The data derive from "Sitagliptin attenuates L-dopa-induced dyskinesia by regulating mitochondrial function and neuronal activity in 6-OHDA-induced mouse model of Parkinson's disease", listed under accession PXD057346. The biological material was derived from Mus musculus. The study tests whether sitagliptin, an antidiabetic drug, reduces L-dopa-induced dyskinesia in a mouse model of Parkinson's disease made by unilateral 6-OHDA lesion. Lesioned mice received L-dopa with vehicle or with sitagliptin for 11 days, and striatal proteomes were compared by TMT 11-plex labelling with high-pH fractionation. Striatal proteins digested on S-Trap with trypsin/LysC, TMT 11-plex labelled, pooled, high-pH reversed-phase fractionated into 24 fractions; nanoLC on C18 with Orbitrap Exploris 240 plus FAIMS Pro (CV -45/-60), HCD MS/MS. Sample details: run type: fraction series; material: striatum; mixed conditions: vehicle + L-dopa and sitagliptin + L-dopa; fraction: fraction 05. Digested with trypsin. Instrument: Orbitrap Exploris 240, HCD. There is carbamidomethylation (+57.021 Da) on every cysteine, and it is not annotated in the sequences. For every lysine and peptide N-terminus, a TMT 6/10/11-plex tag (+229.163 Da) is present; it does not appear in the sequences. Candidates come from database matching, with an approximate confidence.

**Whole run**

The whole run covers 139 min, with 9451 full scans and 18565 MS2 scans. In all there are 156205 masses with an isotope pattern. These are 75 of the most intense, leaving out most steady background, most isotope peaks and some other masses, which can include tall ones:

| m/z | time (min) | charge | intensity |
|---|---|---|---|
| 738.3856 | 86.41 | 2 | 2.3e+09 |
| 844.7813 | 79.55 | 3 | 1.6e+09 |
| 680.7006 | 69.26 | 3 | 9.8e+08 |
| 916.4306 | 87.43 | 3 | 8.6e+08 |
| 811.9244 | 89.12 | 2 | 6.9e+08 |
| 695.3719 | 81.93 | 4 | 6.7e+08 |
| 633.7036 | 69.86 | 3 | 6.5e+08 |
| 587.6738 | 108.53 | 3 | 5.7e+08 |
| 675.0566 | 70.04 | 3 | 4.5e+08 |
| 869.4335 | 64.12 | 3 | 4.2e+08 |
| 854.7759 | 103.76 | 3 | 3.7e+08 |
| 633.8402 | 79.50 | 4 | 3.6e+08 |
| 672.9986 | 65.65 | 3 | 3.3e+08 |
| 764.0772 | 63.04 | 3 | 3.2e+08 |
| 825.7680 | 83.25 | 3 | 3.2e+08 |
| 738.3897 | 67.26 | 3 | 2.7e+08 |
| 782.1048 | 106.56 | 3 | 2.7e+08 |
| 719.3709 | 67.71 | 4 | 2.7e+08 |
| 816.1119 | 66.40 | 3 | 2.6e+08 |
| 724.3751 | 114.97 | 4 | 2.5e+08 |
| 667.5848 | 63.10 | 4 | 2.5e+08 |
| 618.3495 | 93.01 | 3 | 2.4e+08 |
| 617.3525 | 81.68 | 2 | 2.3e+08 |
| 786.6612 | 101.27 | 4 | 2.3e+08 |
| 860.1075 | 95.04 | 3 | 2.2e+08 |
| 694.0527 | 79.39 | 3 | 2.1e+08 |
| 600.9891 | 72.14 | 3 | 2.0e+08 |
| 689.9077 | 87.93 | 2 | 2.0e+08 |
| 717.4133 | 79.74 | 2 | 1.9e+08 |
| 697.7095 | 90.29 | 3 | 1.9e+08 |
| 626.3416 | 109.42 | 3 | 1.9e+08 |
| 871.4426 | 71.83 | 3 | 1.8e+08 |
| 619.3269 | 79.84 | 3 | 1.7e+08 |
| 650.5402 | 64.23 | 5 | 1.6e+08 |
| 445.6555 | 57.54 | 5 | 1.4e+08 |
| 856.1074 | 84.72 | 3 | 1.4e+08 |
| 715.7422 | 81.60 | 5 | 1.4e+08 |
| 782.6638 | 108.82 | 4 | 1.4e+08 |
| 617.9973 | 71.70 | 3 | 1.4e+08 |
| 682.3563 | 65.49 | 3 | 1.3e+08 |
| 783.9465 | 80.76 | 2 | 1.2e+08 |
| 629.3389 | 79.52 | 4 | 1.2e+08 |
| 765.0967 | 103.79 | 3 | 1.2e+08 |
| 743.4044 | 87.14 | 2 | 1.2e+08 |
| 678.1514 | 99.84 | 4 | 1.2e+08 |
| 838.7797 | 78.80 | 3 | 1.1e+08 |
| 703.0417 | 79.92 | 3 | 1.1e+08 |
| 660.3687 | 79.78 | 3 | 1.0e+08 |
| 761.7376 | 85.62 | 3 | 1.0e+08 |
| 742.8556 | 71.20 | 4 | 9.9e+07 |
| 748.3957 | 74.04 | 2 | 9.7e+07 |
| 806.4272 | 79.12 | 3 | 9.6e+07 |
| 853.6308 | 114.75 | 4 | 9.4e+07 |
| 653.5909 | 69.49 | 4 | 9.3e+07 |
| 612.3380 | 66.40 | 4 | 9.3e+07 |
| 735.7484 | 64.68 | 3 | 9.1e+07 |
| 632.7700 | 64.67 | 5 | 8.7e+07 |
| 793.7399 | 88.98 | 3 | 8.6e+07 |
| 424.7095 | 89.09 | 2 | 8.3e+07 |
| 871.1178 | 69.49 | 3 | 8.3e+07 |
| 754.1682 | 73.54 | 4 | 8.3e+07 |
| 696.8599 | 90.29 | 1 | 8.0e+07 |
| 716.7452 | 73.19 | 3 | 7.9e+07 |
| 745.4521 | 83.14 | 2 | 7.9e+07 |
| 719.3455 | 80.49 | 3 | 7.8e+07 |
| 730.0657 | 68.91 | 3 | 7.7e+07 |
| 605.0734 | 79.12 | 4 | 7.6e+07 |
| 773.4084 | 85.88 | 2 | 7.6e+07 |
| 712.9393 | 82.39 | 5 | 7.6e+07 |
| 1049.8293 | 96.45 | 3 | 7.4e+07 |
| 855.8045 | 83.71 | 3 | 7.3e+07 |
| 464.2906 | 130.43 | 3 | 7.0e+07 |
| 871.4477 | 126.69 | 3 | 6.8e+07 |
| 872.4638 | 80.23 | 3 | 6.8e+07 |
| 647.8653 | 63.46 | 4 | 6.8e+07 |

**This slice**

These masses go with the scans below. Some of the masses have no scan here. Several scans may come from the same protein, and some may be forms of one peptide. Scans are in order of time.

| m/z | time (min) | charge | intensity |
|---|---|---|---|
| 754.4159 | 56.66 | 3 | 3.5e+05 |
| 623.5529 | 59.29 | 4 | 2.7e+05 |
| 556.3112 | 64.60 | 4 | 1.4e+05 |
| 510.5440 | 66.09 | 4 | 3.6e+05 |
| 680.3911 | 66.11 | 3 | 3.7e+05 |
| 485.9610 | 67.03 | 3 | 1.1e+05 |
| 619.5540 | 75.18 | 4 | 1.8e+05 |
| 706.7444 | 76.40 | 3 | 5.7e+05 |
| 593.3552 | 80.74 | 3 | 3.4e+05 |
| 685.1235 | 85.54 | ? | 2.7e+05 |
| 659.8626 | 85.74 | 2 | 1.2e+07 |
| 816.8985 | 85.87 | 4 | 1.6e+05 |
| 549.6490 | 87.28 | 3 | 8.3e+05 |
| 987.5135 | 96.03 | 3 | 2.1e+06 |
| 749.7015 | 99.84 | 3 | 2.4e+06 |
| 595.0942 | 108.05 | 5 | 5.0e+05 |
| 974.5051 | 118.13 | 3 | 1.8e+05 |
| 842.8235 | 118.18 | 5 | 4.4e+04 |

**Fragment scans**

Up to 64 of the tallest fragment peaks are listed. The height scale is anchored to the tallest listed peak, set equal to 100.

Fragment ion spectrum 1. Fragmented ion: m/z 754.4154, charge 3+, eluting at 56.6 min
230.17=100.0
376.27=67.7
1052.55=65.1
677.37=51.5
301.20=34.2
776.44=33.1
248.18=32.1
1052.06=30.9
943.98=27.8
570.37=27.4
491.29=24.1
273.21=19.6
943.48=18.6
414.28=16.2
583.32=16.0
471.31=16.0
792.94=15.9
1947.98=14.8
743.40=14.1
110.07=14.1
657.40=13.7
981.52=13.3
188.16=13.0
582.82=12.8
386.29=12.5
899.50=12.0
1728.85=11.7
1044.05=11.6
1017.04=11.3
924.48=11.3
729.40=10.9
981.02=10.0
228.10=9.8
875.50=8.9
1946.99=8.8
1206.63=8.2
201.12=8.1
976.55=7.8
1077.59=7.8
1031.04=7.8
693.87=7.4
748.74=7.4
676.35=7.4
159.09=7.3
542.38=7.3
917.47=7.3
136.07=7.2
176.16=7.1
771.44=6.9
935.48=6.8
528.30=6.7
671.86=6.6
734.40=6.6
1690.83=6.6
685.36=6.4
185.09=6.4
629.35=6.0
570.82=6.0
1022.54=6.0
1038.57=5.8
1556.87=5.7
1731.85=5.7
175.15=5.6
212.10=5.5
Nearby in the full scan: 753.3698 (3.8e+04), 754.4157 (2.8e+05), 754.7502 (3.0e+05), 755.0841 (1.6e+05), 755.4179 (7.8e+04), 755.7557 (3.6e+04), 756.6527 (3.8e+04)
Assignments: 159.09 imm. W, 201.12 internal-TV, 230.17 whole tag, 273.21 a1+, 301.20 b1+, 376.27 y1+, 386.29 a2+, 414.28 b2+, 471.31 b3+, 491.29 y2+, 528.30 b8++, 542.38 a4+, 570.37 b4+, 657.40 b5+, 677.37 y3+, 685.36 b11-NH3++, 693.87 b11++, 734.40 b12-H2O++, 743.40 b12++, 748.74 parent-NH3+++, 771.44 b6+, 776.44 y4+, 792.94 b13++, 875.50 y5+, 899.50 b7+, 924.48 y14++, 943.48 b15++, 943.98 b15++ 13C, 976.55 y6+, 981.02 y15++, 981.52 y15++ 13C, 1038.57 b8-NH3+, 1077.59 y7+, 1206.63 y8+
Call: AIGVSNQRETTVVWDK
Confidence in the match: confident, 99%

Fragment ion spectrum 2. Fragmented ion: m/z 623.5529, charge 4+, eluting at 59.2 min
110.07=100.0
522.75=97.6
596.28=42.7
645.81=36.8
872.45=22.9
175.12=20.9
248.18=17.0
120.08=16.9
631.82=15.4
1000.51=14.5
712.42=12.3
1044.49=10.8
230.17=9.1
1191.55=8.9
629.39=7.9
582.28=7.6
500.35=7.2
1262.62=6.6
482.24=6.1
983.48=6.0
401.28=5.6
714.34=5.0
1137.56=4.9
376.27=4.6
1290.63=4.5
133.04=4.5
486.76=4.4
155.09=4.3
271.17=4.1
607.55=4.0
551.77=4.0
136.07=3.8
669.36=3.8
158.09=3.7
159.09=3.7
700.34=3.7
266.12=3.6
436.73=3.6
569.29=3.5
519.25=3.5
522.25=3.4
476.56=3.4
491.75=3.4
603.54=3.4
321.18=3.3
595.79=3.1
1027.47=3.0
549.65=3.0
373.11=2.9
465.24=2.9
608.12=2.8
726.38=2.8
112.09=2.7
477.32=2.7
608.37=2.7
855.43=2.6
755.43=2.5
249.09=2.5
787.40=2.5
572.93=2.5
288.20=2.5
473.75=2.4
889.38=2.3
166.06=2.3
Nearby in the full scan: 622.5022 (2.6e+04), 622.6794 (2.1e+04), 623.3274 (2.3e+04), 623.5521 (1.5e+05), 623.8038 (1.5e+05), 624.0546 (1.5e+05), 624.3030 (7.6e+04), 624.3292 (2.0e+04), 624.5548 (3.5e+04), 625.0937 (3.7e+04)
Assignments: 110.07 imm. H, 112.09 imm. R-NH3, 120.08 imm. F, 133.04 imm. C(cam), 158.09 y1-NH3+, 159.09 imm. W, 175.12 y1+, 230.17 whole tag, 266.12 internal-HQ, 271.17 y2-NH3+, 288.20 y2+, 401.28 y3+, 436.73 b6++, 465.24 b7++, 476.56 b11+++, 500.35 y4+, 519.25 b12+++, 522.75 b8++, 596.28 b9++, 607.55 parent-CH4SO++++, 629.39 y5+, 645.81 b10++, 669.36 b4-NH3+, 712.42 y6-CH4SO+, 714.34 b11++, 726.38 b5-NH3+, 855.43 b6-NH3+, 872.45 b6+, 1000.51 y8-CH4SO+, 1027.47 b8-NH3+, 1044.49 b8+, 1137.56 y9-CH4SO+, 1191.55 b9+, 1262.62 a10+, 1290.63 b10+
Call: GRGWGEGDFVHQCM(+15.99)EVLLR
Confidence in the match: confident, 99%

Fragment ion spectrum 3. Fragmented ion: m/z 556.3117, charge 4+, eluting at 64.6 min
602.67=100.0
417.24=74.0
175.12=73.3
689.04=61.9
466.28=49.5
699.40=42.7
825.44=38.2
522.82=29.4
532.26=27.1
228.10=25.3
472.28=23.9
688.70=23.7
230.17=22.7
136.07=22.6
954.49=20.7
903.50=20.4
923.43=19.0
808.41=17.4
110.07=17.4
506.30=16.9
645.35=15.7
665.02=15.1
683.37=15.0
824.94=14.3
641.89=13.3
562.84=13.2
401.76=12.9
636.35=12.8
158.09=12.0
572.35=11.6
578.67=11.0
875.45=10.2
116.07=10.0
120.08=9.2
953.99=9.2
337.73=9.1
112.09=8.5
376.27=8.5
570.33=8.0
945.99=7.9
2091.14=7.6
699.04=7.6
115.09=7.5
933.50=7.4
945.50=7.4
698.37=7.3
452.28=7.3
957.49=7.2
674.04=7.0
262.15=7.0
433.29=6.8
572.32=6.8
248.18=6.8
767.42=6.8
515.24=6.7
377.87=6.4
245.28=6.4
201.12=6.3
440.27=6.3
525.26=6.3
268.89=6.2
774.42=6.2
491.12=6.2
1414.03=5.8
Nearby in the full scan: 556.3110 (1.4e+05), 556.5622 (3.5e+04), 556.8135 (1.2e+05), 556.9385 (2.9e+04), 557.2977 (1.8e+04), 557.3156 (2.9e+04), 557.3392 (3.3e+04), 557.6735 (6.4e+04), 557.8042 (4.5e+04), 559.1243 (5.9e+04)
Assignments: 112.09 imm. R-NH3, 136.07 imm. Y, 158.09 y1-NH3+, 175.12 y1+, 230.17 whole tag, 337.73 b2++, 401.76 b3++, 417.24 y3+, 466.28 b4++, 472.28 b8+++, 515.24 y4-NH3+, 522.82 b5++, 532.26 y4+, 572.35 b6++, 602.67 b11+++, 641.89 b7-NH3++, 645.35 y5+, 683.37 b13+++, 699.40 b8-NH3++, 808.41 y6+, 903.50 b11++, 923.43 y7+
Call: SKQELVRDYLDLER
Confidence in the match: confident, 99%

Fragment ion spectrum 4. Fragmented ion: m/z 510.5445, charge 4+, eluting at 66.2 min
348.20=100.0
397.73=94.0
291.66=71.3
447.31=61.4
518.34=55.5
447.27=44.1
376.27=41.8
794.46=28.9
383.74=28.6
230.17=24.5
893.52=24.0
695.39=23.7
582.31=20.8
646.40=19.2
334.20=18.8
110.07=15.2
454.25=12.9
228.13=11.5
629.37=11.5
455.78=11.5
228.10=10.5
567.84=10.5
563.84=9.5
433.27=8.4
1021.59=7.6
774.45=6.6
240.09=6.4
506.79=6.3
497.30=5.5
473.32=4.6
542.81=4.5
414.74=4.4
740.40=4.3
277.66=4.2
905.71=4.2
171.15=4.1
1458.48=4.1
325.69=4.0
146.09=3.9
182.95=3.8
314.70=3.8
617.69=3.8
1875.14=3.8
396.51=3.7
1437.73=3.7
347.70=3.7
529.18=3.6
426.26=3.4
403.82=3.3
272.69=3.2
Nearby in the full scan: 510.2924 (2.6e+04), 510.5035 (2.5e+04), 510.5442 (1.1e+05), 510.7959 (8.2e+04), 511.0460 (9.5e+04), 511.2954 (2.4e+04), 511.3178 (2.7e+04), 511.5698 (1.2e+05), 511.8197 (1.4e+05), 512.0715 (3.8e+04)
Assignments: 110.07 imm. H, 228.13 internal-VQ, 230.17 whole tag, 291.66 b3++, 348.20 b4++, 376.27 y1+, 397.73 b5++, 426.26 a2+, 447.27 b6++, 447.31 y2+, 454.25 b2+, 518.34 y3+, 567.84 b8++, 582.31 b3+, 629.37 y4-NH3+, 646.40 y4+, 695.39 b4+, 774.45 y5+, 794.46 b5+, 893.52 b6+, 1021.59 b7+
Call: SHQLVVQLMQQAAK
Confidence in the match: confident, 99%

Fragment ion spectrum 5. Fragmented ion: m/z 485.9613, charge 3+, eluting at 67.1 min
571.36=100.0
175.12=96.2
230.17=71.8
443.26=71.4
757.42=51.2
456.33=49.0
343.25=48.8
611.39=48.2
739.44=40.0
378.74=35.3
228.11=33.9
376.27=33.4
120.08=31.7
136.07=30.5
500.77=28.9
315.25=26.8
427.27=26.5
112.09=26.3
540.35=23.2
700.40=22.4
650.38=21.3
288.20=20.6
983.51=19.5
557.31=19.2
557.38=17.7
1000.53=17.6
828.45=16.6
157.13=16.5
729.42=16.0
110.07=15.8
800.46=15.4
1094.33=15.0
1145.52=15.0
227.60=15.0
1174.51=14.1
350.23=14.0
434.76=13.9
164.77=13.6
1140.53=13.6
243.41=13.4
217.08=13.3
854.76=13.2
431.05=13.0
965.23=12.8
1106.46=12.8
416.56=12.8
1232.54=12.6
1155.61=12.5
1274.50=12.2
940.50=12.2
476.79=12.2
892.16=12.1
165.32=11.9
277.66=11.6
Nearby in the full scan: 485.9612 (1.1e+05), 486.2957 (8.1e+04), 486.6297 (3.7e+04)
Assignments: 112.09 imm. R-NH3, 175.12 y1+, 230.17 whole tag, 315.25 a1+, 343.25 b1+, 350.23 y6++, 378.74 y7++, 427.27 y3-NH3+, 443.26 y8++, 456.33 b2+, 500.77 y9++, 540.35 y4-NH3+, 557.31 y10++, 557.38 y4+, 571.36 b3+, 611.39 y5-NH3+, 700.40 b4+, 729.42 a5+, 739.44 y7-NH3+, 757.42 b5+, 800.46 a6+, 828.45 b6+, 983.51 y9-NH3+, 1000.53 y9+
Call: IIN(+0.98)EGAAILRR
Confidence in the match: confident, 99%

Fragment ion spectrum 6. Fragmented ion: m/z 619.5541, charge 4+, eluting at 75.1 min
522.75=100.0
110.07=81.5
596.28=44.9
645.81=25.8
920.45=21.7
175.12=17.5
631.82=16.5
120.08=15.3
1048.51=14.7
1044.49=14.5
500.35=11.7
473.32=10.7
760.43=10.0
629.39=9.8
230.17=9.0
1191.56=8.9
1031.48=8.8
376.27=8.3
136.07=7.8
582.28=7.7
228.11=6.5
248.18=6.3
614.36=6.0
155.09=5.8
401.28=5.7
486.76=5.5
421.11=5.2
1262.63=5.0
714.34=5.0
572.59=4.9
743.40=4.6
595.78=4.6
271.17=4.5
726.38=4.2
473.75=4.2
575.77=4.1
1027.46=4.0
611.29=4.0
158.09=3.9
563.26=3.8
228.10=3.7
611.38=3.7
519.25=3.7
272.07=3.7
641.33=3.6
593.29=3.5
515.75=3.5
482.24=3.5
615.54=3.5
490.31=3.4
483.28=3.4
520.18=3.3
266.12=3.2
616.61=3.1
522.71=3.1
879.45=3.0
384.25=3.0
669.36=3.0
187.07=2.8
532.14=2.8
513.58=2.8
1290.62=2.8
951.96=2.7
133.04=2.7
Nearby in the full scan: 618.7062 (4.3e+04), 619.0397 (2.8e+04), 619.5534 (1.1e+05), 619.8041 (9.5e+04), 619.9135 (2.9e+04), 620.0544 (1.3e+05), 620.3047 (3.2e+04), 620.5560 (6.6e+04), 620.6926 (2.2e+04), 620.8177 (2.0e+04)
Against scan 2, this peptide measures about 16.00 Da lighter. Recurring here: scan 2's b10+, b10++, b11++, b12+++, y1+, y3+, y4+ and y5+.
Assignments: 110.07 imm. H, 120.08 imm. F, 133.04 imm. C(cam), 158.09 y1-NH3+, 175.12 y1+, 187.07 internal-GE, 230.17 whole tag, 266.12 internal-HQ, 271.17 y2-NH3+, 384.25 y3-NH3+, 401.28 y3+, 421.11 internal-CME, 483.28 b3-NH3+, 500.35 y4+, 515.75 y8-H2O++, 519.25 b12+++, 520.18 internal-CMEV, 522.75 b8++, 572.59 b13+++, 593.29 y9++, 596.28 b9++, 611.38 y5-H2O+, 629.39 y5+, 645.81 b10++, 669.36 b4-NH3+, 714.34 b11++, 726.38 b5-NH3+, 743.40 b5+, 760.43 y6+, 920.45 y7+, 1027.46 b8-NH3+, 1031.48 y8-NH3+, 1044.49 b8+, 1048.51 y8+, 1191.56 b9+, 1262.63 a10+, 1290.62 b10+
Call: GRGWGEGDFVHQCMEVLLR
Confidence in the match: confident, 99%

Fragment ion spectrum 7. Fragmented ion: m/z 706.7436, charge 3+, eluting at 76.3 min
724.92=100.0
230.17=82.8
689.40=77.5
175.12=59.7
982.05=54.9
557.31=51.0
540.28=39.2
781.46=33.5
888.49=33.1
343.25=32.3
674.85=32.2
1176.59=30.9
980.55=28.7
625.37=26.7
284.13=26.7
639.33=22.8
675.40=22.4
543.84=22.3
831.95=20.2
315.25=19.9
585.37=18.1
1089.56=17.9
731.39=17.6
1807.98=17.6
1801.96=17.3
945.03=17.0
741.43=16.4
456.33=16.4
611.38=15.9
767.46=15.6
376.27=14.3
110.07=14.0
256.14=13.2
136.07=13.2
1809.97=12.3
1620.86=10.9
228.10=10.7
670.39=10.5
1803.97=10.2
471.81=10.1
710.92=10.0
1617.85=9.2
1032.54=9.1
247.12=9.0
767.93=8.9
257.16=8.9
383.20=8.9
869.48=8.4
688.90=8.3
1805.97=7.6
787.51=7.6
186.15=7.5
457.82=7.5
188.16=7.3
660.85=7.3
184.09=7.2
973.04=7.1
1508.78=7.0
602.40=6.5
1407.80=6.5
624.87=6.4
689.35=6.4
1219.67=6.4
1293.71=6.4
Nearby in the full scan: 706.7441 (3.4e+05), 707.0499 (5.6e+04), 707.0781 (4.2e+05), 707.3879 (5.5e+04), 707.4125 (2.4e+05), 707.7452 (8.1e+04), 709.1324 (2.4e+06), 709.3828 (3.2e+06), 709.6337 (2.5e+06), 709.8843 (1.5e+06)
Assignments: 136.07 imm. Y, 175.12 y1+, 230.17 whole tag, 256.14 internal-PW-CO, 257.16 y2-NH3+, 284.13 internal-PW, 315.25 a1+, 343.25 b1+, 383.20 internal-PWV, 456.33 b2+, 471.81 b4++, 540.28 y4-NH3+, 543.84 b6++, 557.31 y4+, 585.37 b3+, 625.37 b7++, 670.39 y5+, 689.40 b8++, 724.92 b9++, 741.43 y6+, 781.46 b10++, 831.95 y12++, 869.48 y7+, 888.49 y13++, 1032.54 y8+, 1089.56 y9+, 1176.59 y10+
Call: IIEKSGYQALPWVR
Confidence in the match: confident, 99%

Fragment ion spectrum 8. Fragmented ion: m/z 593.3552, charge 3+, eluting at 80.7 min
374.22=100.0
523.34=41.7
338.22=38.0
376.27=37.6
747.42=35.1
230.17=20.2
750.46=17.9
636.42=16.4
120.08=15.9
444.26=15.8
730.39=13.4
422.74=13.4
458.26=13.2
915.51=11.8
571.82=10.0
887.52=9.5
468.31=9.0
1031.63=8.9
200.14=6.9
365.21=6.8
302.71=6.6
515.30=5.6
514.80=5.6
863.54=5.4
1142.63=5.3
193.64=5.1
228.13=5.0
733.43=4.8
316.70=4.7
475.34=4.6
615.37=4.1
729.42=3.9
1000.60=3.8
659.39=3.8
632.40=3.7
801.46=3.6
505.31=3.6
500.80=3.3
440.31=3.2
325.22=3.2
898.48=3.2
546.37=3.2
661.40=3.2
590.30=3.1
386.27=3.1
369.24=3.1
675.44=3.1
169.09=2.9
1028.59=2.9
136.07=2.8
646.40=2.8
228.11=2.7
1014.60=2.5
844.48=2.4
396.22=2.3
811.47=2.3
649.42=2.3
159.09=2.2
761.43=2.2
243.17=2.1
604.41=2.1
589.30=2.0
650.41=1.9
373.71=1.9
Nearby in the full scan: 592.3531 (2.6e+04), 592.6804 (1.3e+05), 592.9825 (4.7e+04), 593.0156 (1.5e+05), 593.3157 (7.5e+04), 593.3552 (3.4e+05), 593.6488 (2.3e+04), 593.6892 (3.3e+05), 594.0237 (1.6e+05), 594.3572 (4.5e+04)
Assignments: 120.08 imm. F, 169.09 internal-PA, 193.64 b1++, 200.14 internal-LN-CO, 228.13 internal-LN, 230.17 whole tag, 243.17 b2++, 316.70 b3++, 365.21 b4-H2O++, 374.22 b4++, 376.27 y1+, 386.27 b1+, 396.22 internal-PALN, 422.74 b5++, 458.26 b6++, 468.31 b2-NH3+, 514.80 b7++, 515.30 b7++ 13C, 523.34 y2+, 571.82 b8++, 604.41 a3+, 615.37 b3-NH3+, 632.40 b3+, 636.42 y3+, 730.39 b4-NH3+, 733.43 y4-NH3+, 747.42 b4+, 750.46 y4+, 844.48 b5+, 863.54 y5+, 887.52 a6+, 898.48 b6-NH3+, 915.51 b6+, 1000.60 a7+, 1014.60 y7-NH3+, 1028.59 b7+, 1031.63 y7+, 1142.63 b8+
Call: RVFDPALNLFK
Confidence in the match: confident, 99%

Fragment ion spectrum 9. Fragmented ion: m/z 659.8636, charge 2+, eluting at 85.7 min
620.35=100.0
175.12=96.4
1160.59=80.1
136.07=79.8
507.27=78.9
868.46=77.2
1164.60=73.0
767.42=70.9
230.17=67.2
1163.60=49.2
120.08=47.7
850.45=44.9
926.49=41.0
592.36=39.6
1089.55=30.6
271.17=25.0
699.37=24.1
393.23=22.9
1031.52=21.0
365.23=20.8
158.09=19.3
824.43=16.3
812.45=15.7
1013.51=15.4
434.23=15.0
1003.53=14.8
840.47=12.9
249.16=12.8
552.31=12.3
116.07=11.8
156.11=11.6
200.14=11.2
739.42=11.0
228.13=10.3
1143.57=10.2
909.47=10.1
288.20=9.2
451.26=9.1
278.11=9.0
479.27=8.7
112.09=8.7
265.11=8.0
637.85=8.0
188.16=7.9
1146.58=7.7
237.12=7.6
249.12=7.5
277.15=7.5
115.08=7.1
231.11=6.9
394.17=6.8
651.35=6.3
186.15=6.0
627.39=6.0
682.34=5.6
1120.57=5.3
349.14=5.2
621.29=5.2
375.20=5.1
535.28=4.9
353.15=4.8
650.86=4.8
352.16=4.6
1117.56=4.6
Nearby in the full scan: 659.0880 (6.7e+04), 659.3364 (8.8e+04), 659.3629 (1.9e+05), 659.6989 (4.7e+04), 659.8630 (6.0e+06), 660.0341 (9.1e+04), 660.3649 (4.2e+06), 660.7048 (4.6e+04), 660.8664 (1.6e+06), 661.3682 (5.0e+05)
Assignments: 112.09 imm. R-NH3, 120.08 imm. F, 136.07 imm. Y, 158.09 y1-NH3+, 175.12 y1+, 200.14 internal-NI-CO, 228.13 internal-NI, 230.17 whole tag, 231.11 internal-FT-H2O, 237.12 internal-TY-CO, 249.12 internal-FT, 249.16 internal-YL-CO, 265.11 internal-TY, 271.17 y2-NH3+, 277.15 internal-YL, 288.20 y2+, 365.23 a1+, 375.20 internal-NIF, 393.23 b1+, 434.23 y3-NH3+, 451.26 y3+, 479.27 a2+, 507.27 b2+, 535.28 y4-NH3+, 552.31 y4+, 592.36 a3+, 620.35 b3+, 650.86 parent-H2O++, 651.35 parent-NH3++, 682.34 y5-NH3+, 699.37 y5+, 739.42 a4+, 767.42 b4+, 812.45 y6+, 840.47 a5+, 850.45 b5-H2O+, 868.46 b5+, 909.47 y7-NH3+, 926.49 y7+, 1003.53 a6+, 1013.51 b6-H2O+, 1031.52 b6+
Call: YNIFTYLR
Confidence in the match: confident, 99%

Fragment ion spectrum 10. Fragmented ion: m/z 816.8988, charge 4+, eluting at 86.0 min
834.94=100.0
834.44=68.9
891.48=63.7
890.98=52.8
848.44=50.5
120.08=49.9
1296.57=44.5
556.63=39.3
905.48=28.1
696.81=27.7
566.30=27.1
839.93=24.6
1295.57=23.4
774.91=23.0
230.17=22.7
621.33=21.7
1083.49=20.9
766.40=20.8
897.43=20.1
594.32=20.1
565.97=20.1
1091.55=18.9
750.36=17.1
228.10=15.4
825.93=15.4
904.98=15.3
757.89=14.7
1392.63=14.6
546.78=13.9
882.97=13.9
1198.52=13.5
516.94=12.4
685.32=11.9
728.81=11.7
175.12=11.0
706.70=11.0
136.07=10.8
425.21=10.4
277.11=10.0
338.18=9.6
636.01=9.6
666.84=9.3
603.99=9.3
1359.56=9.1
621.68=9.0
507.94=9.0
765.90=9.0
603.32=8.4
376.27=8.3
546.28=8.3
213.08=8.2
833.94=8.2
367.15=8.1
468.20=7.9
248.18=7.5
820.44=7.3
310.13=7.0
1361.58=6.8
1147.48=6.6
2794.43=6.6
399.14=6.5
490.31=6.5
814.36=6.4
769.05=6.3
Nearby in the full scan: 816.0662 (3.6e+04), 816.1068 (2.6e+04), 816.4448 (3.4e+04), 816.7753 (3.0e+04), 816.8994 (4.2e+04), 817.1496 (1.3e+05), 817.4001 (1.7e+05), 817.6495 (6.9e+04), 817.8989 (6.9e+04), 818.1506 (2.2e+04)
Assignments: 120.08 imm. F, 136.07 imm. Y, 175.12 y1+, 230.17 whole tag, 310.13 internal-PPD, 338.18 y2+, 367.15 internal-PPDG, 399.14 internal-PDGE, 425.21 y3+, 516.94 b11+++, 546.28 b7++, 565.97 b12+++, 566.30 b12+++ 13C, 621.33 y5-CH4SO+, 636.01 b14+++, 685.32 y5+, 696.81 y12-CH4SO++, 706.70 b16+++, 728.81 y12++, 750.36 y6-CH4SO+, 765.90 b11-H2O++, 766.40 b11-NH3++, 774.91 b11++, 814.36 y6+, 839.93 b12-NH3++, 848.44 b12++, 897.43 y7-CH4SO+, 904.98 b13++, 905.48 b13++ 13C, 1083.49 y9-CH4SO+, 1091.55 b7+, 1147.48 y9+, 1198.52 y10-CH4SO+, 1295.57 y11-CH4SO+, 1359.56 y11+, 1392.63 y12-CH4SO+
Call: LSRFENDRTISFIPPDGEFELM(+15.99)SYR
Confidence in the match: fairly confident, 90%

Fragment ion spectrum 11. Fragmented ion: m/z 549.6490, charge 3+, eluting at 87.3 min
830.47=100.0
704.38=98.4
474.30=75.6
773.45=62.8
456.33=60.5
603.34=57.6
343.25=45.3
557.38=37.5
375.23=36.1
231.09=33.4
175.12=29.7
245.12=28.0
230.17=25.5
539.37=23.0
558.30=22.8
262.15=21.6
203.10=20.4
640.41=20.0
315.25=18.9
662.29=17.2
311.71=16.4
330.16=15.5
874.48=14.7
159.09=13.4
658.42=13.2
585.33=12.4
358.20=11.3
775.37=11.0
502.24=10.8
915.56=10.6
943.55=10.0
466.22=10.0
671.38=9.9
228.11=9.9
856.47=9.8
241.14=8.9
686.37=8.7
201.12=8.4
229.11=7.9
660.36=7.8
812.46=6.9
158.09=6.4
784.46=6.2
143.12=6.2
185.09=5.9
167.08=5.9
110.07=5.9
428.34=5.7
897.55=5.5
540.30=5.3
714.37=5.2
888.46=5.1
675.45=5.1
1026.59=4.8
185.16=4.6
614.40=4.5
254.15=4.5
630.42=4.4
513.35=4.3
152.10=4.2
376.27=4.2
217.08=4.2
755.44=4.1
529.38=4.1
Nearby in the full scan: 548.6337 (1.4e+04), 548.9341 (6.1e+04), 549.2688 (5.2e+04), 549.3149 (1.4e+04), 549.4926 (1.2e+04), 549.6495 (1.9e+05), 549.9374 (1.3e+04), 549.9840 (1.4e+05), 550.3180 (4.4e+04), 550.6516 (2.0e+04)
Assignments: 158.09 y1-NH3+, 175.12 y1+, 185.09 internal-TT-H2O, 201.12 internal-IS, 203.10 internal-TT, 217.08 internal-TD, 229.11 internal-EV, 230.17 whole tag, 231.09 internal-TE, 245.12 y2-NH3+, 262.15 y2+, 315.25 a1+, 330.16 internal-TEV, 343.25 b1+, 358.20 y3-NH3+, 375.23 y3+, 428.34 a2+, 456.33 b2+, 474.30 y4+, 529.38 a3+, 539.37 b3-H2O+, 557.38 b3+, 585.33 y5-H2O+, 603.34 y5+, 630.42 a4+, 640.41 b4-H2O+, 658.42 b4+, 686.37 y6-H2O+, 704.38 y6+, 755.44 b5-H2O+, 773.45 b5+, 812.46 b6-H2O+, 830.47 b6+, 856.47 y8-H2O+, 874.48 y8+, 915.56 a7+, 943.55 b7+, 1026.59 b8-H2O+
Call: ILTTDGLTEVISR
Confidence in the match: confident, 99%

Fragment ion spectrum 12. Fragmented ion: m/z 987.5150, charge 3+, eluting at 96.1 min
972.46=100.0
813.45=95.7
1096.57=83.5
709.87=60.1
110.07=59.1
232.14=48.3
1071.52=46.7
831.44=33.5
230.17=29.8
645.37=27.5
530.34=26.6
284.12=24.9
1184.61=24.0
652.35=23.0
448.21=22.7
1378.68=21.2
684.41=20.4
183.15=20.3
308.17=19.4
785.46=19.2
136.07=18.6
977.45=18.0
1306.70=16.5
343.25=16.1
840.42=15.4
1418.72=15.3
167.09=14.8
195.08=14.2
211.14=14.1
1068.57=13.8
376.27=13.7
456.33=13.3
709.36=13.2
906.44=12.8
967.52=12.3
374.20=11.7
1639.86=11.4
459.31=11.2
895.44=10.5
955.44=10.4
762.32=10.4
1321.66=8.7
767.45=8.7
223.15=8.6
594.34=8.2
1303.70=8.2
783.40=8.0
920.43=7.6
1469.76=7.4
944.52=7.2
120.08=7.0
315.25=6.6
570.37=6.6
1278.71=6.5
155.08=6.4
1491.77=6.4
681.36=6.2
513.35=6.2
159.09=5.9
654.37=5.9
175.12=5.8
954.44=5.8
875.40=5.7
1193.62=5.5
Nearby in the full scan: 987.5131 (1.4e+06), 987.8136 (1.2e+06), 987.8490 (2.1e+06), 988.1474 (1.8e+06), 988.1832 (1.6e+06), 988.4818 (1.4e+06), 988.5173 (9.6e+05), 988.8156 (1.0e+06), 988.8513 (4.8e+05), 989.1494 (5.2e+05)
Assignments: 110.07 imm. H, 136.07 imm. Y, 155.08 internal-PG, 167.09 internal-GH-CO, 175.12 y1+, 183.15 internal-PI-CO, 195.08 internal-GH, 211.14 internal-PI, 230.17 whole tag, 232.14 y2+, 284.12 internal-EPG, 308.17 internal-IGH, 315.25 a1+, 343.25 b1+, 374.20 internal-PIY, 448.21 y4+, 456.33 b2+, 513.35 b3+, 570.37 b4+, 681.36 internal-PIYIGH, 684.41 b5+, 762.32 y8+, 785.46 a6+, 813.45 b6+, 875.40 y9+, 954.44 y10-H2O+, 955.44 y10-NH3+, 967.52 b8+, 972.46 y10+, 1068.57 a9+, 1071.52 y11+, 1096.57 b9+, 1184.61 y12+, 1193.62 b10+, 1278.71 a11+, 1306.70 b11+, 1321.66 y13+, 1378.68 y14+, 1469.76 b12+, 1491.77 y15+, 1639.86 b14+
Call: ILGGNEPGEPIYIGHIVPLGAADTDGR
Confidence in the match: confident, 99%

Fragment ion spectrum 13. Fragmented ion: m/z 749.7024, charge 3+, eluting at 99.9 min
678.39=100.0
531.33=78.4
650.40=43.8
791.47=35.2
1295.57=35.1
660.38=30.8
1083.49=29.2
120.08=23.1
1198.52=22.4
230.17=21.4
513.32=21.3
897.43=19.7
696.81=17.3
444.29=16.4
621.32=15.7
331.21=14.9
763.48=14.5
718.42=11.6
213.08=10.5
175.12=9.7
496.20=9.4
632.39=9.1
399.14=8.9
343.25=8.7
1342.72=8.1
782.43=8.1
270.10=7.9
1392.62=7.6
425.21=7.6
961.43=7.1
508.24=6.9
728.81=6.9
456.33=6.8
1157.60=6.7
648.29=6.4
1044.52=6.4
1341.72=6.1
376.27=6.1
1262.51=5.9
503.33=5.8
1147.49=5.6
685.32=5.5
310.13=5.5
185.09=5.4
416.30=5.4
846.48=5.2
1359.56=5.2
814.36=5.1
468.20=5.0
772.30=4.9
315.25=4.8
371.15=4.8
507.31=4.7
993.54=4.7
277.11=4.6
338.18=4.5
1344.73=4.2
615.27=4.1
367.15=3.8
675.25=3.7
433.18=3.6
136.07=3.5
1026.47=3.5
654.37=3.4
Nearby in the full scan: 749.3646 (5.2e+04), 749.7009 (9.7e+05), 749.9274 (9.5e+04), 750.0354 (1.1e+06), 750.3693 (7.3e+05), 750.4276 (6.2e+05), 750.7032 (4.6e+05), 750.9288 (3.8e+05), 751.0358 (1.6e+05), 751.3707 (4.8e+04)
Compared with scan 10, this peptide measures about 1017.48 Da lighter. Recurring here: scan 10's y1+, y2+, y3+, y5+, y6+, y9+, y11+ and y12++.
Assignments: 120.08 imm. F, 136.07 imm. Y, 175.12 y1+, 185.09 internal-PD-CO, 213.08 internal-PD, 230.17 whole tag, 270.10 internal-PDG, 277.11 internal-EF, 310.13 internal-PPD, 331.21 b1+, 338.18 y2+, 367.15 internal-PPDG, 399.14 internal-PDGE, 416.30 a2+, 425.21 y3+, 444.29 b2+, 496.20 internal-PPDGE, 503.33 a3+, 508.24 y4-CH4SO+, 513.32 b3-H2O+, 531.33 b3+, 621.32 y5-CH4SO+, 650.40 a4+, 660.38 b4-H2O+, 675.25 internal-PDGEFE, 678.39 b4+, 685.32 y5+, 696.81 y12-CH4SO++, 728.81 y12++, 763.48 a5+, 791.47 b5+, 814.36 y6+, 897.43 y7-CH4SO+, 961.43 y7+, 1026.47 y8-CH4SO+, 1083.49 y9-CH4SO+, 1147.49 y9+, 1198.52 y10-CH4SO+, 1262.51 y10+, 1295.57 y11-CH4SO+, 1359.56 y11+, 1392.62 y12-CH4SO+
Call: TISFIPPDGEFELM(+15.99)SYR
Confidence in the match: confident, 99%

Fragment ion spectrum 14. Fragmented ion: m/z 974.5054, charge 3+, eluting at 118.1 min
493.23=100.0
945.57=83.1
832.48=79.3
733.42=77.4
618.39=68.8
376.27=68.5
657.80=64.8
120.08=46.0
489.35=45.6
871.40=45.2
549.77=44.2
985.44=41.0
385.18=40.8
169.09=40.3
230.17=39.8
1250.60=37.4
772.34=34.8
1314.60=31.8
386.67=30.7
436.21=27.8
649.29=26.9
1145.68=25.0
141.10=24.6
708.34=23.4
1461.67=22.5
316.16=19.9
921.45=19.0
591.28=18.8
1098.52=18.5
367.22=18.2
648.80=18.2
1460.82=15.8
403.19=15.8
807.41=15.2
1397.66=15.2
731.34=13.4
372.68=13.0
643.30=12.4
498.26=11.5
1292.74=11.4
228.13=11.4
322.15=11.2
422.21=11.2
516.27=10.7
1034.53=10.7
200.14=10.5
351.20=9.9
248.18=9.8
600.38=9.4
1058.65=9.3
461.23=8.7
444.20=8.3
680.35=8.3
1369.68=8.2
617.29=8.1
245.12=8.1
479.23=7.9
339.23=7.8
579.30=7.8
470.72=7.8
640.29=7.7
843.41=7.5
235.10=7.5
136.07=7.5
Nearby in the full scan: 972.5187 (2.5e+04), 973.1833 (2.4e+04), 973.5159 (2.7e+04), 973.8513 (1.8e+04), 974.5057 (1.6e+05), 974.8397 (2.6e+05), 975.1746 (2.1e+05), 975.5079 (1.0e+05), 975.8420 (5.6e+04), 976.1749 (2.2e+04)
Assignments: 120.08 imm. F, 141.10 internal-PA-CO, 169.09 internal-PA, 200.14 internal-NL-CO, 228.13 internal-NL, 230.17 whole tag, 235.10 internal-FS, 245.12 internal-FP, 316.16 internal-FPA, 322.15 b3++, 339.23 a1+, 367.22 b1+, 376.27 y1+, 386.67 b4++, 403.19 internal-PAFS, 436.21 b5++, 444.20 internal-NLTD, 489.35 y2+, 493.23 b6++, 516.27 internal-PAFSI, 549.77 b7++, 579.30 b3-CH4SO+, 591.28 b8-H2O++, 600.38 y3-H2O+, 618.39 y3+, 643.30 b3+, 648.80 b9-H2O++, 649.29 b9-NH3++, 657.80 b9++, 708.34 b4-CH4SO+, 731.34 b10++, 733.42 y4+, 772.34 b4+, 807.41 b5-CH4SO+, 832.48 y5+, 843.41 a5+, 871.40 b5+, 921.45 b6-CH4SO+, 945.57 y6+, 985.44 b6+, 1034.53 b7-CH4SO+, 1058.65 y7+, 1098.52 b7+, 1145.68 y8+, 1250.60 b9-CH4SO+, 1292.74 y9+, 1314.60 b9+, 1397.66 b10-CH4SO+, 1460.82 y11+, 1461.67 b10+
Call: HM(+15.99)EEVNLTDFPAFSIIVDELK
Confidence in the match: confident, 99%

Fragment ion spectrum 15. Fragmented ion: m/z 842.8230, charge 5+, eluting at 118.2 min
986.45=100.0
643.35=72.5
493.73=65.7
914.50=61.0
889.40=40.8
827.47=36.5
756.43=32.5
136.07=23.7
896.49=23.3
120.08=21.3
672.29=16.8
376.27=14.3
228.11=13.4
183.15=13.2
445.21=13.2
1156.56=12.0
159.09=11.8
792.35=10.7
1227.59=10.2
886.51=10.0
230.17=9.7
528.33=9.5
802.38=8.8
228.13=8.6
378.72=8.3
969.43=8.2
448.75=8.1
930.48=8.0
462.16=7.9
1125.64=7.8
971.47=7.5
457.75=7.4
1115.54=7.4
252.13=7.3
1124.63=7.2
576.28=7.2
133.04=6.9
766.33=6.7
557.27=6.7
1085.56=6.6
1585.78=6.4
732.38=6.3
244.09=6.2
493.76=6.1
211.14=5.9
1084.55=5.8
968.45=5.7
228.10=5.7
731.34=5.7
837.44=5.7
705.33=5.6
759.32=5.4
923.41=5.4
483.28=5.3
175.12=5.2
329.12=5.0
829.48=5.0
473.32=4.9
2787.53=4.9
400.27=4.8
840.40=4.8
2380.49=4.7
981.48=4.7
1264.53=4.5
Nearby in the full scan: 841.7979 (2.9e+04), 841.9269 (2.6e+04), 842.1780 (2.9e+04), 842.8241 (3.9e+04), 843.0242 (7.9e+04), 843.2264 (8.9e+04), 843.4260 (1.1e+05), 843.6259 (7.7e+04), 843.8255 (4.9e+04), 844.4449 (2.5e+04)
Assignments: 133.04 imm. C(cam), 175.12 y1+, 183.15 internal-PI-CO, 211.14 internal-PI, 228.13 internal-VQ, 230.17 whole tag, 244.09 internal-QD, 400.27 b2+, 445.21 y7++, 462.16 internal-CSVD, 493.73 y8++, 528.33 b3+, 557.27 internal-PICSV, 576.28 y4+, 643.35 b4+, 672.29 internal-PICSVD, 705.33 y5+, 756.43 b5+, 792.35 y6+, 827.47 b6+, 886.51 a7+, 889.40 y7+, 896.49 b7-H2O+, 914.50 b7+, 968.45 y8-H2O+, 969.43 y8-NH3+, 986.45 y8+, 1124.63 b9+, 1125.64 b9+ 13C, 1156.56 y10+, 1227.59 y11+, 1585.78 b13+
Call: GLQDLASPICSVDPATVETNM(+15.99)VLVQVAGLPPSELCQR
Confidence in the match: fairly confident, 90%

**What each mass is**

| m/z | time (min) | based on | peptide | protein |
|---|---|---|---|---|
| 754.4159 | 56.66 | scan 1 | AIGVSNQRETTVVWDK | Gk (or a close relative) |
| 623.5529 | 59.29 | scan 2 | GRGWGEGDFVHQCM(+15.99)EVLLR | Epm2aip1 |
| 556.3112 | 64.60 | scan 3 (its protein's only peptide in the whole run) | SKQELVRDYLDLER | Hexim2 (rests on one peptide) |
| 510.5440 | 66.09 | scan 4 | SHQLVVQLMQQAAK | Magi1 |
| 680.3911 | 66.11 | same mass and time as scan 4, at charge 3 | SHQLVVQLMQQAAK | Magi1 |
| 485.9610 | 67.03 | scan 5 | IIN(+0.98)EGAAILRR | Ppp3cb |
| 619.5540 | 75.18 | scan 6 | GRGWGEGDFVHQCMEVLLR | Epm2aip1 |
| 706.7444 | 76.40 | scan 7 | IIEKSGYQALPWVR | Ap1m1 (or a close relative) |
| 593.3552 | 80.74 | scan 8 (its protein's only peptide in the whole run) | RVFDPALNLFK | Ube3b (rests on one peptide) |
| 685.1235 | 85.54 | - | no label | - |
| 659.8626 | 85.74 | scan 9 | YNIFTYLR | Grm2 |
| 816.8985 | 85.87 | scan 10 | LSRFENDRTISFIPPDGEFELM(+15.99)SYR | Ap1m1 |
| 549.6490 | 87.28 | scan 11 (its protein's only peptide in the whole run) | ILTTDGLTEVISR | Mrps21 (rests on one peptide) |
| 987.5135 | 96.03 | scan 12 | ILGGNEPGEPIYIGHIVPLGAADTDGR | Magi1 |
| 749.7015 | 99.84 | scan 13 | TISFIPPDGEFELM(+15.99)SYR | Ap1m1 |
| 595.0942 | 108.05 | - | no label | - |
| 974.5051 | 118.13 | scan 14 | HM(+15.99)EEVNLTDFPAFSIIVDELK | Epm2aip1 |
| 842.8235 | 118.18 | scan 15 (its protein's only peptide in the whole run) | GLQDLASPICSVDPATVETNM(+15.99)VLVQVAGLPPSELCQR | Tha1 (rests on one peptide) |

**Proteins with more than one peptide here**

- Scans 2, 6 and 14: 2 peptides of EPM2A-interacting protein 1 (Epm2aip1, Q8VEH5). These scans cover residues 113-131 and 426-446 of its 606 residues.
- Scans 4 and 12: 2 peptides of Membrane-associated guanylate kinase, WW and PDZ domain-containing protein 1 (Magi1, Q6RHR9). These scans cover residues 847-873 and 892-905 of its 1471 residues.
- Scans 7, 10 and 13: 3 peptides of AP-1 complex subunit mu-1 (Ap1m1, P35585). These scans cover residues 244-268 and 397-410 of its 423 residues. 1 of the peptides could also come from a close relative.